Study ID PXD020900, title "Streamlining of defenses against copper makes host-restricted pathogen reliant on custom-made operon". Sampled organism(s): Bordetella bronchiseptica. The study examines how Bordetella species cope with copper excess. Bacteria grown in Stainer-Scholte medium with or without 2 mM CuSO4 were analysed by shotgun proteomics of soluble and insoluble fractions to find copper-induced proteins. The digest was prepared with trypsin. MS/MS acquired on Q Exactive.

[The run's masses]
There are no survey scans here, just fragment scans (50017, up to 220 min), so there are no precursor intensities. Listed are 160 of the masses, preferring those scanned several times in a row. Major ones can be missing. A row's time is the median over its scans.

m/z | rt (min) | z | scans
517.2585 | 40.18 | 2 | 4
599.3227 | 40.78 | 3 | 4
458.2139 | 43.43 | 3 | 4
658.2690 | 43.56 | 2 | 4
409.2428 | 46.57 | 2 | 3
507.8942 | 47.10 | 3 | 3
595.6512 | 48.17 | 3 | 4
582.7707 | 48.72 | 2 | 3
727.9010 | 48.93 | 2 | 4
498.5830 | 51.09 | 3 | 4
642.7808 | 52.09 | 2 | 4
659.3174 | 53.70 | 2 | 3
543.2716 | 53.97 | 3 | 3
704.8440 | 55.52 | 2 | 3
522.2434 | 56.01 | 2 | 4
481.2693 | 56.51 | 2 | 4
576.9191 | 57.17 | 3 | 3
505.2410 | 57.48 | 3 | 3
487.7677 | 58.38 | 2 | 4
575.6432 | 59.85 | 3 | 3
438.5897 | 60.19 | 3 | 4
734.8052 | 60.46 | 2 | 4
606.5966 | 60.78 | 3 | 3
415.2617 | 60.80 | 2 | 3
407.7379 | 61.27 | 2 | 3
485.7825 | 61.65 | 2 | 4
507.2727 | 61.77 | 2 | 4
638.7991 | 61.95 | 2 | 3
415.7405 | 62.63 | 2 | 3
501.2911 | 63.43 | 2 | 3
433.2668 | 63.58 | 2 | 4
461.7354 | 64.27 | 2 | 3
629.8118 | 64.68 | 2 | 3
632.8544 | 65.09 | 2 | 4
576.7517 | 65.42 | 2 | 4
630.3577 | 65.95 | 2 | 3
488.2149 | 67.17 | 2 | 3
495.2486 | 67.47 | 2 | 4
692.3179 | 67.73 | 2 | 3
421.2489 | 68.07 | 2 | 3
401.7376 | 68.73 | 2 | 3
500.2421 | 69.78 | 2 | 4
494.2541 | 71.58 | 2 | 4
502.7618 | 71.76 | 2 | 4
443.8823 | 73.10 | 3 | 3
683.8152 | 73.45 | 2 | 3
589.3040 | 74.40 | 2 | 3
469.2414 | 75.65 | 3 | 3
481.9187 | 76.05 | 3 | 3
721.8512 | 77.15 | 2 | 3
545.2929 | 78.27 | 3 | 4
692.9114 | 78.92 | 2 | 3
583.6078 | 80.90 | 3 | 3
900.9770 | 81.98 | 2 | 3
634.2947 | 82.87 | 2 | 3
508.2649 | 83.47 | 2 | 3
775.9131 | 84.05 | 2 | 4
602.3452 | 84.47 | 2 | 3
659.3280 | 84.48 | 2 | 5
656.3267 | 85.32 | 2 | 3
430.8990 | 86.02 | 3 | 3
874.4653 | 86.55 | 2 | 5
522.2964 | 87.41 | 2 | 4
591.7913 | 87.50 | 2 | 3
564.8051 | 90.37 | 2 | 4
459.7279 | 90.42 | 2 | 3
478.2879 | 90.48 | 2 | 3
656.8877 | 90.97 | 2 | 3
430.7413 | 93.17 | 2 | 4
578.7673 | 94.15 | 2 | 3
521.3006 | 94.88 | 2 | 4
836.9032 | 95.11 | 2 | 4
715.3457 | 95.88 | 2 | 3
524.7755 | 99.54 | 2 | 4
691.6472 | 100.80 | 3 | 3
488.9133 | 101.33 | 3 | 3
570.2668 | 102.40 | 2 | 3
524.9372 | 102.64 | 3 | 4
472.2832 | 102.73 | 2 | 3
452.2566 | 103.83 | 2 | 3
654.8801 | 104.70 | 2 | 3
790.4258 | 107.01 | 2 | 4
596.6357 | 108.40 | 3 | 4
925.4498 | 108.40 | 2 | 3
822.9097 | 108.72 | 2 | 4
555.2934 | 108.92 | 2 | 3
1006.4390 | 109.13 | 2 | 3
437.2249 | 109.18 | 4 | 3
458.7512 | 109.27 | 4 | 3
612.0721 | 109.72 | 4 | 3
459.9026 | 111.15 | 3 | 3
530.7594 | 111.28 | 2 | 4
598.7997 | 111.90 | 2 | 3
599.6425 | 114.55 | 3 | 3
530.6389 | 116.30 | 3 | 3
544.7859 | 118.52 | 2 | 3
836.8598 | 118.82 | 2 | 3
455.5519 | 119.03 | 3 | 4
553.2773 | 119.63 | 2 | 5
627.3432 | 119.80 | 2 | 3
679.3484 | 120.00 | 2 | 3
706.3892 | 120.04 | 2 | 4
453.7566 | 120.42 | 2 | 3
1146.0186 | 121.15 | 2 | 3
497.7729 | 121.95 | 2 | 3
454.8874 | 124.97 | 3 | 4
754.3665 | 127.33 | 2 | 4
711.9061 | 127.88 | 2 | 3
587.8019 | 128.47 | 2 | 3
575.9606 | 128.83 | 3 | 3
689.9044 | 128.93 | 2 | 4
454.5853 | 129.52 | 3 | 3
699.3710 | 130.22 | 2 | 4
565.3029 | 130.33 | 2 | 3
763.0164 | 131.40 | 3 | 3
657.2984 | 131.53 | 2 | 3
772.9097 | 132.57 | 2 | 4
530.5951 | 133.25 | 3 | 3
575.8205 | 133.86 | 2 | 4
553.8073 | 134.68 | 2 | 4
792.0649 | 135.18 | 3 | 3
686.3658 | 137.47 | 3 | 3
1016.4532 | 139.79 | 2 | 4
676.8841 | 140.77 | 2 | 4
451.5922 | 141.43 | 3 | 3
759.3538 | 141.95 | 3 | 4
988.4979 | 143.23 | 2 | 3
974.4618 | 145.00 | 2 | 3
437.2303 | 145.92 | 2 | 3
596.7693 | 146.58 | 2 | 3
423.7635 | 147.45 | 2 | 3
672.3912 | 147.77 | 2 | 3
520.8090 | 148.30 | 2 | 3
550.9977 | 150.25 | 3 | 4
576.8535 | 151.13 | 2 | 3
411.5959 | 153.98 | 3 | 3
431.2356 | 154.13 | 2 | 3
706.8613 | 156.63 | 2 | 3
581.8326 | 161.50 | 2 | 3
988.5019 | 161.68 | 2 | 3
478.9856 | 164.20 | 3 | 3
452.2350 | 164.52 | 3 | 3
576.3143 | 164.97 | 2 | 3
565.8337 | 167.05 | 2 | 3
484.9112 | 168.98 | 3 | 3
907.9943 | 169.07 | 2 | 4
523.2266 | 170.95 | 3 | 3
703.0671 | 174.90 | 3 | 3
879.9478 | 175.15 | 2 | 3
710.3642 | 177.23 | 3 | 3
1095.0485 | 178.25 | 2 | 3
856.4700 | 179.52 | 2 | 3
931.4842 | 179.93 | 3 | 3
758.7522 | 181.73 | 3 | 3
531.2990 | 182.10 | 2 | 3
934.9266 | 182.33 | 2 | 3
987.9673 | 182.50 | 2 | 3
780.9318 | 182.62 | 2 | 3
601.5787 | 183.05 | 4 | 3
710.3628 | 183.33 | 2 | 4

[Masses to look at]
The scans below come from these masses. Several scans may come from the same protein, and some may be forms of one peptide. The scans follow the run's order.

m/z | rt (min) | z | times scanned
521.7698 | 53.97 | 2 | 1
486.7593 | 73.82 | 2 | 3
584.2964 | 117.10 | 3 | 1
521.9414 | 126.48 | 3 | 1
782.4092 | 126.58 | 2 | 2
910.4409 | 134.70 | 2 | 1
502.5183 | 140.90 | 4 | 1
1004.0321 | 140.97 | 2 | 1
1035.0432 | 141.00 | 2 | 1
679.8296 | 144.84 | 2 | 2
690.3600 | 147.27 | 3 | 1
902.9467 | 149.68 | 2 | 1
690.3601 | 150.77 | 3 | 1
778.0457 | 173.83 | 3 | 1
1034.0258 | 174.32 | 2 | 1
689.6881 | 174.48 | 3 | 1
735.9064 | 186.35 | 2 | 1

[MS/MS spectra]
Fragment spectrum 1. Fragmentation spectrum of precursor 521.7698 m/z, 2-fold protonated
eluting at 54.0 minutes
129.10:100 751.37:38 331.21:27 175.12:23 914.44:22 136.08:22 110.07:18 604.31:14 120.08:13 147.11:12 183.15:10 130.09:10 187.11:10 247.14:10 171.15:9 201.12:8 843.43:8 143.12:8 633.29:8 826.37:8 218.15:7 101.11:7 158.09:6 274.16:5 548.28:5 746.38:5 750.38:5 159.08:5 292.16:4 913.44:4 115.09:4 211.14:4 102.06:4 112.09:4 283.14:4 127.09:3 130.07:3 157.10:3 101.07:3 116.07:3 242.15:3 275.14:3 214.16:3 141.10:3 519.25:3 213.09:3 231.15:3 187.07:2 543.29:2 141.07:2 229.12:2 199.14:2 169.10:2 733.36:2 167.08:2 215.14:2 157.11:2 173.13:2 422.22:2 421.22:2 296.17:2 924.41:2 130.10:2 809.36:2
Assigned peaks: 101.11 -> a1, 112.09 -> imm(R-17), 120.08 -> imm(F), 136.08 -> imm(Y), 157.11 -> y1-18, 158.09 -> y1-17, 175.12 -> y1, 274.16 -> b2-18, 275.14 -> b2-17, 292.16 -> b2, 331.21 -> y3, 421.22 -> b3-18, 604.31 -> y6, 733.36 -> y7-18, 751.37 -> y7, 914.44 -> y8
Rank 1: KYFGTDGVR (confident)
From: Phosphoglucosamine mutase (glmM, Q7WMD0)

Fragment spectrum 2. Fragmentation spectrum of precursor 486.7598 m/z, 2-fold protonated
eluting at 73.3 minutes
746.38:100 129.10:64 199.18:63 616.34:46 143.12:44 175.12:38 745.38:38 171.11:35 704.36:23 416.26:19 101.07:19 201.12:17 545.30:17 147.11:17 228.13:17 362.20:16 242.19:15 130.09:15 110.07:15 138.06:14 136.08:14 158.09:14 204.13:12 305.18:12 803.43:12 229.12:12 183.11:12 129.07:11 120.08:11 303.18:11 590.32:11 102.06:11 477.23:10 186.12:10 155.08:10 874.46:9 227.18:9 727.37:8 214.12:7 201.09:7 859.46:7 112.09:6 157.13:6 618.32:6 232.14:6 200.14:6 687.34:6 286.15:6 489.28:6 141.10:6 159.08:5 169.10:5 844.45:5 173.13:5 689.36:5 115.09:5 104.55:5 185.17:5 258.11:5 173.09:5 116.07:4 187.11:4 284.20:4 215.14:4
Assigned peaks: 101.07 -> a2, 102.06 -> imm(E), 112.09 -> imm(R-17), 129.07 -> b2, 158.09 -> y1-17, 175.12 -> y1, 200.14 -> a3, 228.13 -> b3, 232.14 -> y2, 286.15 -> y3-17, 303.18 -> y3, 416.26 -> y4, 545.30 -> y5, 616.34 -> y6, 727.37 -> y7-18, 745.38 -> y7, 844.45 -> y8
Rank 1: GAVEAELAGR (confident)
From: Phosphoglucosamine mutase (glmM, Q7WMD0)
Likely interfering peptide: VAVNLDGTGK, 2+, precursor 487.27. Ions: 147.11 -> y1, 171.11 -> b2, 204.13 -> y2, 305.18 -> y3, 362.20 -> y4, 477.23 -> y5, 590.32 -> y6, 704.36 -> y7, 803.43 -> y8, 874.46 -> y9

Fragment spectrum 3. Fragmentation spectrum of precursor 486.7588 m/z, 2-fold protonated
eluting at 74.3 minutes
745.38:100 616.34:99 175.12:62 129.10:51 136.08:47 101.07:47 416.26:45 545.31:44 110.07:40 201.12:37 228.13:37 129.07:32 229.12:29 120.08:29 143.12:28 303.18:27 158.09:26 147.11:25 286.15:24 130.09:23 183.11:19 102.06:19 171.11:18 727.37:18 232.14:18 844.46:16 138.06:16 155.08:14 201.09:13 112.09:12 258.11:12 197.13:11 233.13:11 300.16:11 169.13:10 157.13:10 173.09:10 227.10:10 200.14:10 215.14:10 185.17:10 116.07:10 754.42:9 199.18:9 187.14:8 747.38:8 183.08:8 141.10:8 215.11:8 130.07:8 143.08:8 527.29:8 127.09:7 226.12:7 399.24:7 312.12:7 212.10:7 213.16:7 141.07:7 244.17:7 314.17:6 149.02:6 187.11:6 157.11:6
Same precursor as scan 2. Shared peaks include that scan's y1, y2, y3, y4, y5, y6, y7 and y8.
Assigned peaks: 101.07 -> a2, 102.06 -> imm(E), 112.09 -> imm(R-17), 129.07 -> b2, 143.12 -> int AV-28, 157.11 -> y1-18, 158.09 -> y1-17, 171.11 -> int AV, 173.09 -> int EA-28, 175.12 -> y1, 183.08 -> int EA-18, 200.14 -> a3, 201.09 -> int EA, 201.12 -> int VE-28, 215.11 -> y2-17, 228.13 -> b3, 229.12 -> int VE, 232.14 -> y2, 286.15 -> y3-17, 300.16 -> int AVE, 303.18 -> y3, 314.17 -> int AEL, 399.24 -> y4-17, 416.26 -> y4, 527.29 -> y5-18, 545.31 -> y5, 616.34 -> y6, 727.37 -> y7-18, 745.38 -> y7, 844.46 -> y8
Rank 1: GAVEAELAGR (confident)
From: Phosphoglucosamine mutase (glmM, Q7WMD0)

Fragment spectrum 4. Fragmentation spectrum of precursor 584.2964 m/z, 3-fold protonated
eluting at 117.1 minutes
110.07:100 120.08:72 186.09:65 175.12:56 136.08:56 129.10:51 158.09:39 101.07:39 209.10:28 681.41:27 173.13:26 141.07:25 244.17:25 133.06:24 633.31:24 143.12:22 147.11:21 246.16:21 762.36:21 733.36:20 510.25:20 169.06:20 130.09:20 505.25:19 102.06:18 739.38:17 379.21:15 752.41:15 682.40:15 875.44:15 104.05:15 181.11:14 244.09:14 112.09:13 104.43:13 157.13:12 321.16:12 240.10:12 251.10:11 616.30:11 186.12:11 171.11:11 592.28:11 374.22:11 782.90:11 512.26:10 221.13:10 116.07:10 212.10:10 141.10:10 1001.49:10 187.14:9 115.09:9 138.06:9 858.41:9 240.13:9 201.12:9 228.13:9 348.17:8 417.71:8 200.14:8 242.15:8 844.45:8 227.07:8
Assigned peaks: 101.07 -> imm(Q), 102.06 -> imm(E), 104.05 -> imm(M), 112.09 -> imm(R-17), 136.08 -> imm(Y), 158.09 -> a2, 169.06 -> b2-17, 175.12 -> y1, 186.09 -> b2, 246.16 -> y2, 374.22 -> y3, 505.25 -> y4, 616.30 -> y5-17, 633.31 -> y5, 733.36 -> y12^2, 762.36 -> y6, 782.90 -> y13^2, 858.41 -> b8-17, 875.44 -> b8
Rank 1: ANVGDRYVLEQMQAR picked at isotope +1 (confident)
From: Phosphoglucosamine mutase (glmM, Q7WMD0)

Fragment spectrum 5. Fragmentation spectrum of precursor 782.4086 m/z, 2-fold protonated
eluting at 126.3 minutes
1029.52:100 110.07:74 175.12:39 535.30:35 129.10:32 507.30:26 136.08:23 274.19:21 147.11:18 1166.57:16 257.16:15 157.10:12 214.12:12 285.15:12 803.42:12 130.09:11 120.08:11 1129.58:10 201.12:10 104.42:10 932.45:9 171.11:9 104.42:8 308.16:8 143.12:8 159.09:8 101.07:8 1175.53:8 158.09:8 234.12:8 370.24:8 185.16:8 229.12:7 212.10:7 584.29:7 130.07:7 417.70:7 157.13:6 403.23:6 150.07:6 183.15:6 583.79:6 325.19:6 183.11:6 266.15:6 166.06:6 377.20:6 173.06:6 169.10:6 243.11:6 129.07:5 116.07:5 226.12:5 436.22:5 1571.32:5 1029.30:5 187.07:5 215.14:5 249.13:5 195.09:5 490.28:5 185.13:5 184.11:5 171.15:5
Assigned peaks: 101.07 -> int GA-28, 110.07 -> imm(H), 129.07 -> int GA, 129.10 -> a2, 157.10 -> b2, 157.13 -> int AL-28, 158.09 -> y1-17, 175.12 -> y1, 183.11 -> int SL-18, 185.13 -> int AL, 201.12 -> int SL, 214.12 -> b3, 229.12 -> int EV, 257.16 -> y2-17, 274.19 -> y2, 285.15 -> b4, 403.23 -> y3, 507.30 -> a6, 535.30 -> b6, 583.79 -> y10^2, 584.29 -> y10^2 isotope, 803.42 -> y7, 1029.52 -> y9, 1166.57 -> y10
Rank 1: GVGALHPESLAEEVR (confident)
From: Phosphoglucosamine mutase (glmM, Q7WMD0)

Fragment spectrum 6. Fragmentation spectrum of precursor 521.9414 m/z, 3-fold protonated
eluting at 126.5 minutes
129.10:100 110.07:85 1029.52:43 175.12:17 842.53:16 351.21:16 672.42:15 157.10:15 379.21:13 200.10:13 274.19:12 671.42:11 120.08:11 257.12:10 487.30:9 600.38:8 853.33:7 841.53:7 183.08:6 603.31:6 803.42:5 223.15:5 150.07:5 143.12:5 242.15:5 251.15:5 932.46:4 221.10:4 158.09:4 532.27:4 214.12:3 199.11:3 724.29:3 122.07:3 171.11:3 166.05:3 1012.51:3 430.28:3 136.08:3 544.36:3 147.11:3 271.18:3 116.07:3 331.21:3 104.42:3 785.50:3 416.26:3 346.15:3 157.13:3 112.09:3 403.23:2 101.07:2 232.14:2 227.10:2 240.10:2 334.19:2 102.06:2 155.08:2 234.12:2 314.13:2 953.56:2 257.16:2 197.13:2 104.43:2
Same neutral mass as scan 5, at another charge and at about the same time. The peaks in common include scan 5's b2, b3, y1, y2, y3, y7 and y9.
Assigned peaks: 102.06 -> imm(E), 110.07 -> imm(H), 112.09 -> imm(R-17), 129.10 -> a2, 157.10 -> b2, 158.09 -> y1-17, 175.12 -> y1, 199.11 -> int PE-28, 214.12 -> b3, 223.15 -> int LH-28, 227.10 -> int PE, 242.15 -> int GAL, 251.15 -> int LH, 257.16 -> y2-17, 274.19 -> y2, 314.13 -> int PES, 379.21 -> int GALH, 403.23 -> y3, 532.27 -> y4, 603.31 -> y5, 803.42 -> y7, 932.46 -> y8, 1029.52 -> y9
Rank 1: GVGALHPESLAEEVR (confident)
From: Phosphoglucosamine mutase (glmM, Q7WMD0)

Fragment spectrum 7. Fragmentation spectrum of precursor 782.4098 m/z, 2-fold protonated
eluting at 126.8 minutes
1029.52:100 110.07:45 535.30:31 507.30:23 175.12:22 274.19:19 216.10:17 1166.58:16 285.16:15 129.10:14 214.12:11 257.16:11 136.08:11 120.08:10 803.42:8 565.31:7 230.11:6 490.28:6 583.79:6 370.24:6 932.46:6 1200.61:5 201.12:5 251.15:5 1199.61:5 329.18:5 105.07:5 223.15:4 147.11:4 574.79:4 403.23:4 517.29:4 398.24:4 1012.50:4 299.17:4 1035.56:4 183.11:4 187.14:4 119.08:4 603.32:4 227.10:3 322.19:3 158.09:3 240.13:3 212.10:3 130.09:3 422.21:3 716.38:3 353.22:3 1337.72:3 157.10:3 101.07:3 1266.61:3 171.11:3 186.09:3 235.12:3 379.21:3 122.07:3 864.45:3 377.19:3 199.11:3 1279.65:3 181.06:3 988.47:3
The same precursor as scan 5. The peaks in common include scan 5's b6, y1, y2, y3, y7, y9, y10 and y10^2.
Assigned peaks: 110.07 -> imm(H), 129.10 -> a2, 157.10 -> b2, 158.09 -> y1-17, 175.12 -> y1, 183.11 -> int SL-18, 199.11 -> int PE-28, 201.12 -> int SL, 214.12 -> b3, 223.15 -> int LH-28, 227.10 -> int PE, 235.12 -> int HP, 251.15 -> int LH, 257.16 -> y2-17, 274.19 -> y2, 285.16 -> b4, 322.19 -> int ALH, 370.24 -> a5, 379.21 -> int GALH, 398.24 -> b5, 403.23 -> y3, 507.30 -> a6, 517.29 -> b6-18, 535.30 -> b6, 574.79 -> y10-18^2, 583.79 -> y10^2, 603.32 -> y5, 716.38 -> y6, 803.42 -> y7, 932.46 -> y8, 1012.50 -> y9-17, 1029.52 -> y9, 1166.58 -> y10, 1279.65 -> y11
Rank 1: GVGALHPESLAEEVR (confident)
From: Phosphoglucosamine mutase (glmM, Q7WMD0)

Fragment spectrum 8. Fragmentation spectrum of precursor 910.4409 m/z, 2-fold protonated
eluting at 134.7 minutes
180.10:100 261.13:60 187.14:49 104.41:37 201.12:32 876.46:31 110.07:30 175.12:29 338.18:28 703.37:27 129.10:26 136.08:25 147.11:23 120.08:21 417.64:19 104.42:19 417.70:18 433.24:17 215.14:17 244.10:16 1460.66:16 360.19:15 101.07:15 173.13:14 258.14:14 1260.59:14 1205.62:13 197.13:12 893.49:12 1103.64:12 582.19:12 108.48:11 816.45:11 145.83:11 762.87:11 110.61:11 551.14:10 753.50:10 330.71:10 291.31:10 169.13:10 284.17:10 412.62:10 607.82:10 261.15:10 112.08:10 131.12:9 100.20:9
Assigned peaks: 101.07 -> imm(Q), 129.10 -> y1-18, 147.11 -> y1, 197.13 -> b2-64, 258.14 -> y2-17, 261.13 -> b2, 360.19 -> b3, 433.24 -> y4, 703.37 -> y7, 816.45 -> y8, 1260.59 -> y12, 1460.66 -> y14
Rank 1: LM[Oxidation]VEAEDEALAQASAQK (probable)
From: Phosphoglucosamine mutase (glmM, Q7WMD0)

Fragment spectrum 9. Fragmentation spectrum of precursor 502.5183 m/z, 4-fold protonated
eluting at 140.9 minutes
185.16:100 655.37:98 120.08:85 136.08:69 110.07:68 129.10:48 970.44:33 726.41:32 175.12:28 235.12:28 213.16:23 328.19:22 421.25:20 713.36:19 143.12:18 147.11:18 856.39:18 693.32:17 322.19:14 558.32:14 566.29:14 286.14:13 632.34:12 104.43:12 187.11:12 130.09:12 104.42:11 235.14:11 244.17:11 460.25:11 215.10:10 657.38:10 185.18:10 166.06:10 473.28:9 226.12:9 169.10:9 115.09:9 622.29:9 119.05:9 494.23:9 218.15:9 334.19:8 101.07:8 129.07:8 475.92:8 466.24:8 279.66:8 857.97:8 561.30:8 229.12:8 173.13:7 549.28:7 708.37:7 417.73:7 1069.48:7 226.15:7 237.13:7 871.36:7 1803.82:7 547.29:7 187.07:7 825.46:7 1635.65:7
Assigned peaks: 101.07 -> int GA-28, 110.07 -> imm(H), 120.08 -> imm(F), 129.07 -> int GA, 136.08 -> imm(Y), 169.10 -> int AP, 175.12 -> y1, 185.16 -> a2, 187.07 -> int DA, 187.11 -> int VD-28, 213.16 -> b2, 215.10 -> int VD, 235.12 -> int PH, 237.13 -> int HV, 279.66 -> y4^2, 286.14 -> int VDA, 322.19 -> y2, 328.19 -> y5^2, 334.19 -> int PHV, 417.73 -> b9^2, 421.25 -> y3, 558.32 -> y4, 632.34 -> b13-18^2, 655.37 -> y5, 726.41 -> y6, 825.46 -> y7
Rank 1: LVVDAAHGAAYNVAPHVFR (confident)
From: Phosphoglucosamine mutase (glmM, Q7WMD0)

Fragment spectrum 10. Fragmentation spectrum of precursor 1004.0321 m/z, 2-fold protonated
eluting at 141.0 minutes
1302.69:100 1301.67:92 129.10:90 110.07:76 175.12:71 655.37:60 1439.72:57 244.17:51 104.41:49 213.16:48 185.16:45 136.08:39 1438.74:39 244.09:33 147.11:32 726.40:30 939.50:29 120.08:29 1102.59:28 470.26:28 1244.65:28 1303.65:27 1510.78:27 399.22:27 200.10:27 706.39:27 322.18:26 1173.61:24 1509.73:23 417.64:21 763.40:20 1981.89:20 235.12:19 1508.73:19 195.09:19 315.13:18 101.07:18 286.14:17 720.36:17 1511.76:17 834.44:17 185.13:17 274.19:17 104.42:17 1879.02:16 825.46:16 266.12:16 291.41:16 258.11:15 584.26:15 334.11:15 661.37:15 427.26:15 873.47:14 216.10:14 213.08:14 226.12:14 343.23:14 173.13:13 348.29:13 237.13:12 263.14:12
Same neutral mass as scan 9, at another charge and at about the same time. The peaks in common include scan 9's b2, y1, y2, y5, y6 and y7.
Assigned peaks: 110.07 -> imm(H), 120.08 -> imm(F), 136.08 -> imm(Y), 175.12 -> y1, 185.16 -> a2, 195.09 -> int HG, 200.10 -> int GAA, 213.16 -> b2, 235.12 -> int PH, 237.13 -> int HV, 258.11 -> int DAA, 266.12 -> int AHG, 286.14 -> int VDA, 322.18 -> y2, 427.26 -> b4, 655.37 -> y5, 706.39 -> b7, 726.40 -> y6, 763.40 -> b8, 825.46 -> y7, 834.44 -> b9, 939.50 -> y8, 1102.59 -> y9, 1173.61 -> y10, 1244.65 -> y11, 1301.67 -> y12, 1302.69 -> y12 isotope, 1438.74 -> y13
Rank 1: LVVDAAHGAAYNVAPHVFR (confident)
From: Phosphoglucosamine mutase (glmM, Q7WMD0)

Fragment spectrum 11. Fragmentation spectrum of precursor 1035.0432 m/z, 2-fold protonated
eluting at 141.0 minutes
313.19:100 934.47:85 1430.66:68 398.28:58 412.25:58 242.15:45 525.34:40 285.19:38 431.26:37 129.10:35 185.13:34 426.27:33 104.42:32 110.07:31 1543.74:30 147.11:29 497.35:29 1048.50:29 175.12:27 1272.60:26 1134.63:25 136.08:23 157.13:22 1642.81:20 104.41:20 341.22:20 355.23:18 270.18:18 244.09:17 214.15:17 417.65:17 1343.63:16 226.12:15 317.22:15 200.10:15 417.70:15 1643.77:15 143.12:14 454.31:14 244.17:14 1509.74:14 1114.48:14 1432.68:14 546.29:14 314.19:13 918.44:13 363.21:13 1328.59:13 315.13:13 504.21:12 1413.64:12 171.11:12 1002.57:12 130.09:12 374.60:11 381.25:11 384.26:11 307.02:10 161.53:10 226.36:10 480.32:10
Assigned peaks: 110.07 -> imm(H), 129.10 -> y1-18, 130.09 -> y1-17, 136.08 -> imm(Y), 143.12 -> int GI-28, 147.11 -> y1, 157.13 -> a2, 171.11 -> int GI, 185.13 -> b2, 200.10 -> int AAG, 242.15 -> int AGI, 244.09 -> int QD, 270.18 -> int GIV, 285.19 -> a4, 313.19 -> b4, 317.22 -> y3, 341.22 -> int AGIV, 398.28 -> a5, 426.27 -> b5, 431.26 -> y4, 497.35 -> a6, 504.21 -> int PYQD, 525.34 -> b6, 546.29 -> y5, 934.47 -> y8, 1002.57 -> b11-18, 1048.50 -> y9, 1134.63 -> b12, 1272.60 -> y11, 1343.63 -> y12, 1413.64 -> y13-17, 1430.66 -> y13, 1543.74 -> y14, 1642.81 -> y15
Rank 1: LAAGIVISASHNPYQDNGIK picked at isotope +1 (confident)
From: Phosphoglucosamine mutase (glmM, Q7WMD0)

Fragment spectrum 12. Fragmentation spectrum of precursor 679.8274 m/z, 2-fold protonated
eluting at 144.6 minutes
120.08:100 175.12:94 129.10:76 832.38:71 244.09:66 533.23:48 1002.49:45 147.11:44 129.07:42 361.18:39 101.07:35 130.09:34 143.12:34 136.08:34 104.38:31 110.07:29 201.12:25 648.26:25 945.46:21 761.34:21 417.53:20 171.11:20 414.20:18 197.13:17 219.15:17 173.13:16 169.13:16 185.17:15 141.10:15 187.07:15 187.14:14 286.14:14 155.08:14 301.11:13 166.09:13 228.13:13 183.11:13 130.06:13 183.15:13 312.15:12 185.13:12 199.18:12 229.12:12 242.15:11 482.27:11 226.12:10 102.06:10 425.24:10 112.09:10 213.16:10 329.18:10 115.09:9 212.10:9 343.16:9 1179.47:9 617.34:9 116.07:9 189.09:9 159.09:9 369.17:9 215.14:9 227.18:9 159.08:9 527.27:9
Assigned peaks: 101.07 -> a2, 112.09 -> imm(R-17), 129.07 -> b2, 175.12 -> y1, 242.15 -> int GIA, 244.09 -> b3, 286.14 -> int DLG, 361.18 -> y3, 414.20 -> b5, 533.23 -> y5, 648.26 -> y6, 761.34 -> y7, 832.38 -> y8, 945.46 -> y9, 1002.49 -> y10
Rank 1: GADLGIALDGDADR (confident)
From: Phosphoglucosamine mutase (glmM, Q7WMD0)

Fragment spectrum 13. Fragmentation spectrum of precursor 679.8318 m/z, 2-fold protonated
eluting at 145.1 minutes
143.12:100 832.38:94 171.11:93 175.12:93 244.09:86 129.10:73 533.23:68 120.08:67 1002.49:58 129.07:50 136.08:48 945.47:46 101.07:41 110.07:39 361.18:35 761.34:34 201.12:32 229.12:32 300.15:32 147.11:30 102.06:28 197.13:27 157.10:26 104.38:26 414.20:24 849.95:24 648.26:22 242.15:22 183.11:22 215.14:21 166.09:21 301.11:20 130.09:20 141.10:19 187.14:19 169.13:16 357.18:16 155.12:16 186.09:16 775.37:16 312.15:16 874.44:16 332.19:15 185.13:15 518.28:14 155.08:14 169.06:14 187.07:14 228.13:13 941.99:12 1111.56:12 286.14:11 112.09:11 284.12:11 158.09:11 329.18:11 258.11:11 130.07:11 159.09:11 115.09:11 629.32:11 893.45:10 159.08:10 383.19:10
The same precursor as scan 12. Recurring here: that scan's y1, y3, y5, y6, y7, y8, y9 and y10.
Assigned peaks: 101.07 -> a2, 112.09 -> imm(R-17), 129.07 -> b2, 158.09 -> y1-17, 175.12 -> y1, 242.15 -> int GIA, 244.09 -> b3, 286.14 -> int DLG, 300.15 -> int ADL, 329.18 -> a4, 357.18 -> b4, 361.18 -> y3, 414.20 -> b5, 533.23 -> y5, 648.26 -> y6, 761.34 -> y7, 832.38 -> y8, 945.47 -> y9, 1002.49 -> y10
Rank 1: GADLGIALDGDADR (confident)
From: Phosphoglucosamine mutase (glmM, Q7WMD0)

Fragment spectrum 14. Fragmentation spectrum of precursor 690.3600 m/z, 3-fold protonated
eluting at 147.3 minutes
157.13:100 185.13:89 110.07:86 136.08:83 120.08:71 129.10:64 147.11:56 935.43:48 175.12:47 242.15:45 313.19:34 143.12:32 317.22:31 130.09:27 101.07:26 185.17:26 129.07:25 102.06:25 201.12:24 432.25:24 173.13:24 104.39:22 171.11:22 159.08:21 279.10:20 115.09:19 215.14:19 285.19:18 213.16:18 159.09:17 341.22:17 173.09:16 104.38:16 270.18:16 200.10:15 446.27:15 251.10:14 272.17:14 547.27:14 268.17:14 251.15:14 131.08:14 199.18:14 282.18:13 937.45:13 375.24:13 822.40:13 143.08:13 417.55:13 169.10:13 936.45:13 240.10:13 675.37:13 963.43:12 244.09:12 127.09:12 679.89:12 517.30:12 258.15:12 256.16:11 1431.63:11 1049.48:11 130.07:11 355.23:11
Assigned peaks: 101.07 -> imm(Q), 110.07 -> imm(H), 129.10 -> y1-18, 130.09 -> y1-17, 136.08 -> imm(Y), 147.11 -> y1, 157.13 -> a2, 185.13 -> b2, 200.10 -> int AAG, 242.15 -> int AGI, 256.16 -> b3, 270.18 -> int GIV, 285.19 -> a4, 313.19 -> b4, 317.22 -> y3, 341.22 -> int AGIV, 432.25 -> y4, 547.27 -> y5, 822.40 -> y15^2, 935.43 -> y8, 1049.48 -> y9, 1431.63 -> y13
Rank 1: LAAGIVISASHNPYQDN[Deamidated]GIK (confident)
From: Phosphoglucosamine mutase (glmM, Q7WMD0)

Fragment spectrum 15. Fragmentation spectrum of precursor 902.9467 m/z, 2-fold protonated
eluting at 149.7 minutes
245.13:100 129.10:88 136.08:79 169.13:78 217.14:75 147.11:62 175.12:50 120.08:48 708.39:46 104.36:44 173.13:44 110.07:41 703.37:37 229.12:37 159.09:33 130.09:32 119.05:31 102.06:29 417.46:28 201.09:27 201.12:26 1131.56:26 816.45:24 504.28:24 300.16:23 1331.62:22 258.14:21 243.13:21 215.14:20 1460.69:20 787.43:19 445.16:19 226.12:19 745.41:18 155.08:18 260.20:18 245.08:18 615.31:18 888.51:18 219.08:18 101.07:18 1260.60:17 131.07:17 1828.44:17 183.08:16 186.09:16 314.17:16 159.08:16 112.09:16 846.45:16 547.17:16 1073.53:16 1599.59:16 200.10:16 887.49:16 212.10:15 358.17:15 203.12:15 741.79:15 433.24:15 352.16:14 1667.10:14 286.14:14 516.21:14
Assigned peaks: 101.07 -> imm(Q), 102.06 -> imm(E), 129.10 -> y1-18, 130.09 -> y1-17, 147.11 -> y1, 217.14 -> a2, 245.13 -> b2, 258.14 -> y2-17, 300.16 -> int VEA, 358.17 -> int AQAS, 433.24 -> y4, 445.16 -> int EAED, 504.28 -> y5, 615.31 -> y6-17, 703.37 -> y7, 816.45 -> y8, 887.49 -> y9, 1131.56 -> y11, 1260.60 -> y12, 1331.62 -> y13, 1460.69 -> y14
Rank 1: LMVEAEDEALAQASAQK picked at isotope +1 (confident)
From: Phosphoglucosamine mutase (glmM, Q7WMD0)

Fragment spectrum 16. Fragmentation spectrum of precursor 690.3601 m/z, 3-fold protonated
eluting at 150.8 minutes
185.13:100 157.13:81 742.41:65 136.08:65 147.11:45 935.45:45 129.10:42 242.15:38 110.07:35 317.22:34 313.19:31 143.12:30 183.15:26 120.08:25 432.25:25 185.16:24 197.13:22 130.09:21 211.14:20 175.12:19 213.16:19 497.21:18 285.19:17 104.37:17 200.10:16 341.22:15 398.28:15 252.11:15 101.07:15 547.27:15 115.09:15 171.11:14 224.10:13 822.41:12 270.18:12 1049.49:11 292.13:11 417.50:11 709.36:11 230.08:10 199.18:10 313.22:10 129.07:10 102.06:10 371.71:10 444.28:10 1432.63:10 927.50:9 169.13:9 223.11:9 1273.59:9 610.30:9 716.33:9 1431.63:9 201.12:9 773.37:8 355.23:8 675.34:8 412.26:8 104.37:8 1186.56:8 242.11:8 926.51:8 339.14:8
Same precursor as scan 14, but 4 min later. The peaks in common include that scan's y1, y3, y4, y5, y8, y9, y13 and y15^2.
Assigned peaks: 101.07 -> imm(Q), 110.07 -> imm(H), 129.07 -> int AG, 129.10 -> y1-18, 130.09 -> y1-17, 136.08 -> imm(Y), 143.12 -> int GI-28, 147.11 -> y1, 157.13 -> a2, 171.11 -> int GI, 185.13 -> b2, 185.16 -> int IV-28, 200.10 -> int AAG, 201.12 -> int IS, 213.16 -> int IV, 242.15 -> int AGI, 252.11 -> int HN, 270.18 -> int GIV, 285.19 -> a4, 292.13 -> int YQ, 313.19 -> b4, 317.22 -> y3, 339.14 -> int SHN, 341.22 -> int AGIV, 432.25 -> y4, 547.27 -> y5, 675.34 -> y6, 716.33 -> y13^2, 822.41 -> y15^2, 935.45 -> y8, 1049.49 -> y9, 1186.56 -> y10, 1273.59 -> y11, 1431.63 -> y13, 1432.63 -> y13 isotope
Rank 1: LAAGIVISASHNPYQDN[Deamidated]GIK (confident)
From: Phosphoglucosamine mutase (glmM, Q7WMD0)

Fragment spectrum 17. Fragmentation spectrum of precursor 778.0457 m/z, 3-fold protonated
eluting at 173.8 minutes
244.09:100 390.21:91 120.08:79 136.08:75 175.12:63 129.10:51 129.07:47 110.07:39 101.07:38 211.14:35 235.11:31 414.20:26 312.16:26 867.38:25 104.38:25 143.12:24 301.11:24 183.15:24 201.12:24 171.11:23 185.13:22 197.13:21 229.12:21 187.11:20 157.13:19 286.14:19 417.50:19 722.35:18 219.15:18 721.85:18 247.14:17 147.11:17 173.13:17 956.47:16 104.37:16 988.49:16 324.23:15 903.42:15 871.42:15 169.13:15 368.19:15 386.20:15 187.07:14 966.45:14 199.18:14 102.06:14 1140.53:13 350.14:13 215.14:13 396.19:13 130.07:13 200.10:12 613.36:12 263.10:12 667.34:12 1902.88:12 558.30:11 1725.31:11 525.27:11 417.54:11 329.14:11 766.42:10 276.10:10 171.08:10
Compared with scan 13, this peptide measures about 973.47 Da heavier. Recurring here: that scan's b2, b3, b5 and y1.
Assigned peaks: 101.07 -> a2, 129.07 -> b2, 175.12 -> y1, 244.09 -> b3, 286.14 -> int DLG, 386.20 -> a5, 390.21 -> y4, 396.19 -> b5-18, 414.20 -> b5, 903.42 -> y17^2, 988.49 -> y19^2
Rank 1: GADLGIALDGDADRLQM[Oxidation]VDGTGR (likely)
From: Phosphoglucosamine mutase (glmM, Q7WMD0), if the peptide is right

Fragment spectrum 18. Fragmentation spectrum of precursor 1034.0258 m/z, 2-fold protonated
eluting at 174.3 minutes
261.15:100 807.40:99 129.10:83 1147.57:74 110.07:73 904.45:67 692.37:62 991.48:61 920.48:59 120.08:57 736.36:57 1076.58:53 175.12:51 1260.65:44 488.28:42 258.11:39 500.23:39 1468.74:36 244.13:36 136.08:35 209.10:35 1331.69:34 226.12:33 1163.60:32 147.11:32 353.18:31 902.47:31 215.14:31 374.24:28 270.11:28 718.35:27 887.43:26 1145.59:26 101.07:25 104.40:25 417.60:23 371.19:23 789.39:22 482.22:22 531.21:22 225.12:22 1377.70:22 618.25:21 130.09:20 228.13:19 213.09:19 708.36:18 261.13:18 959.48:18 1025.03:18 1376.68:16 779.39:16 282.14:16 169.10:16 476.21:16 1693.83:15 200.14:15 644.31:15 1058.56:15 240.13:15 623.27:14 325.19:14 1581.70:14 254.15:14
Assigned peaks: 110.07 -> imm(H), 120.08 -> imm(F), 129.10 -> y1-18, 130.09 -> y1-17, 147.11 -> y1, 200.14 -> int NI-28, 209.10 -> int HA, 213.09 -> int PD, 215.14 -> a2, 225.12 -> b2-18, 228.13 -> int NI, 244.13 -> y2-17, 258.11 -> int GAE, 261.15 -> y2, 270.11 -> int PDG, 282.14 -> b3-18, 353.18 -> b4-18, 371.19 -> b4, 374.24 -> y3, 482.22 -> b5-18, 488.28 -> y4, 500.23 -> b5, 531.21 -> int PDGFN, 692.37 -> y6, 708.36 -> a7, 718.35 -> b7-18, 736.36 -> b7, 789.39 -> b8-18, 807.40 -> b8, 887.43 -> y8-17, 902.47 -> b9-18, 904.45 -> y8, 920.48 -> b9, 991.48 -> y9, 1025.03 -> p-18^2, 1058.56 -> b11-18, 1076.58 -> b11, 1145.59 -> b12-18, 1147.57 -> y11, 1163.60 -> b12, 1260.65 -> b13, 1331.69 -> y13, 1468.74 -> y14
Rank 1: ELGAEVHAIGVSPDGFNINK (confident)
From: Phosphoglucosamine mutase (glmM, Q7WMD0)

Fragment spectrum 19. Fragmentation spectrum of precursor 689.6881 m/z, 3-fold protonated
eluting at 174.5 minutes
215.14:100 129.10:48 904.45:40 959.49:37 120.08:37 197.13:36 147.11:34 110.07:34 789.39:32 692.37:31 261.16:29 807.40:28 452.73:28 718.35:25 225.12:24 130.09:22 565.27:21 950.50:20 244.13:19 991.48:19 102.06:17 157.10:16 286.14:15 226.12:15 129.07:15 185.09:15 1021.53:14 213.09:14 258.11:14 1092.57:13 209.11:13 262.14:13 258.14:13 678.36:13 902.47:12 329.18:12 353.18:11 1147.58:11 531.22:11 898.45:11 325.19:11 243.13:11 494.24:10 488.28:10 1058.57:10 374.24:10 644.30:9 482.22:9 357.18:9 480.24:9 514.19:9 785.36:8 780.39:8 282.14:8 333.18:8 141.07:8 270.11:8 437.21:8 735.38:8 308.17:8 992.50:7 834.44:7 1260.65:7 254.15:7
The same neutral mass as scan 18, at another charge and at about the same time. The peaks in common include that scan's y1, y2, y3, y4, y6, y8, y9 and y11.
Assigned peaks: 102.06 -> a1, 110.07 -> imm(H), 120.08 -> imm(F), 129.07 -> int GA, 129.10 -> y1-18, 130.09 -> y1-17, 147.11 -> y1, 157.10 -> int GV, 185.09 -> int SP, 209.11 -> int HA, 213.09 -> int PD, 215.14 -> a2, 225.12 -> b2-18, 243.13 -> b2, 244.13 -> y2-17, 258.11 -> int GAE, 261.16 -> y2, 270.11 -> int PDG, 282.14 -> b3-18, 308.17 -> int VHA, 353.18 -> b4-18, 374.24 -> y3, 437.21 -> int AEVH, 452.73 -> y8^2, 482.22 -> b5-18, 488.28 -> y4, 531.22 -> int PDGFN, 644.30 -> int PDGFNI, 692.37 -> y6, 718.35 -> b7-18, 789.39 -> b8-18, 807.40 -> b8, 902.47 -> b9-18, 904.45 -> y8, 959.49 -> b10-18, 991.48 -> y9, 1058.57 -> b11-18, 1147.58 -> y11, 1260.65 -> b13
Rank 1: ELGAEVHAIGVSPDGFNINK (confident)
From: Phosphoglucosamine mutase (glmM, Q7WMD0)
Likely interfering peptide: DGIAAGLDNQYLK, 2+, precursor 689.35. Ions: 286.14 -> b3, 357.18 -> b4, 780.39 -> y6, 950.50 -> y8, 1021.53 -> y9, 1092.57 -> y10

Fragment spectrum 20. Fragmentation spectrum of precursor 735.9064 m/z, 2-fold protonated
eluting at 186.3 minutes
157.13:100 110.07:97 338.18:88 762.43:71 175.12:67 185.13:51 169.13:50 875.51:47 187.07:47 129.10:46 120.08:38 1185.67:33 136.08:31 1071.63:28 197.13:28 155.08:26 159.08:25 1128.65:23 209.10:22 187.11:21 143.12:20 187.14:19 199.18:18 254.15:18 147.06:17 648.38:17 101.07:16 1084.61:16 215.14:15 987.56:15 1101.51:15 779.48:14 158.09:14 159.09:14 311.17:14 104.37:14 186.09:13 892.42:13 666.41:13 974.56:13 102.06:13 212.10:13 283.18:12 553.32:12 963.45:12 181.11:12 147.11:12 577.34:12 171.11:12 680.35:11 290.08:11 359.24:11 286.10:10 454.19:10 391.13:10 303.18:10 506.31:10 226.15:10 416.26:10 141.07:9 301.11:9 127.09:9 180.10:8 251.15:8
Assigned peaks: 102.06 -> imm(E), 120.08 -> imm(F), 158.09 -> y1-17, 159.08 -> a2, 175.12 -> y1, 187.07 -> b2, 212.10 -> int GGP, 254.15 -> int GPV, 311.17 -> int VGGP, 359.24 -> y3, 506.31 -> y4, 577.34 -> y5, 648.38 -> y6, 762.43 -> y7, 875.51 -> y8, 974.56 -> y9, 1071.63 -> y10, 1128.65 -> y11, 1185.67 -> y12
Rank 1: GEVGGPVINAAFALR (confident)
From: Phosphoglucosamine mutase (glmM, Q7WMD0)
Likely interfering peptide: HANMILDDGGDATLLLHLGAR, 3+, precursor 735.05. Ions: 209.10 -> b2, 303.18 -> y3, 416.26 -> y4, 454.19 -> b4, 553.32 -> y5, 666.41 -> y6, 680.35 -> b6, 779.48 -> y7

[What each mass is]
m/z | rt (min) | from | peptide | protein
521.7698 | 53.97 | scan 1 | KYFGTDGVR | glmM
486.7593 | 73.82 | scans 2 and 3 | GAVEAELAGR | glmM
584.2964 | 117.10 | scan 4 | ANVGDRYVLEQMQAR picked at isotope +1 | glmM
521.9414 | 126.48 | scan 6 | GVGALHPESLAEEVR | glmM
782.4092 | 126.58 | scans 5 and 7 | GVGALHPESLAEEVR | glmM
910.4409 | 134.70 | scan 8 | LM[Oxidation]VEAEDEALAQASAQK | glmM
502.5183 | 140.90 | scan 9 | LVVDAAHGAAYNVAPHVFR | glmM
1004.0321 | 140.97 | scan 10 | LVVDAAHGAAYNVAPHVFR | glmM
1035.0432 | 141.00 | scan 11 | LAAGIVISASHNPYQDNGIK picked at isotope +1 | glmM
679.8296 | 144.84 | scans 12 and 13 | GADLGIALDGDADR | glmM
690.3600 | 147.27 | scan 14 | LAAGIVISASHNPYQDN[Deamidated]GIK | glmM
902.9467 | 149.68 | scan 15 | LMVEAEDEALAQASAQK picked at isotope +1 | glmM
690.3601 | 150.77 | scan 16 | LAAGIVISASHNPYQDN[Deamidated]GIK | glmM
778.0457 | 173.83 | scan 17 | GADLGIALDGDADRLQM[Oxidation]VDGTGR (uncertain) | glmM, if the peptide is right
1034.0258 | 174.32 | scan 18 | ELGAEVHAIGVSPDGFNINK | glmM
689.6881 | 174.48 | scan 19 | ELGAEVHAIGVSPDGFNINK | glmM
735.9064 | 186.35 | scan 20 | GEVGGPVINAAFALR | glmM

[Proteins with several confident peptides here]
- Scans 1, 2, 3, 4, 5, 6, 7, 8, 9, 10, 11, 12, 13, 14, 15, 16, 18, 19 and 20: 10 peptides of Phosphoglucosamine mutase (glmM, Q7WMD0). These scans cover residues 5-28, 103-122, 187-240, 243-256, 313-327, 404-413 and 429-445 of its 452 residues. Scan 17 may belong here too.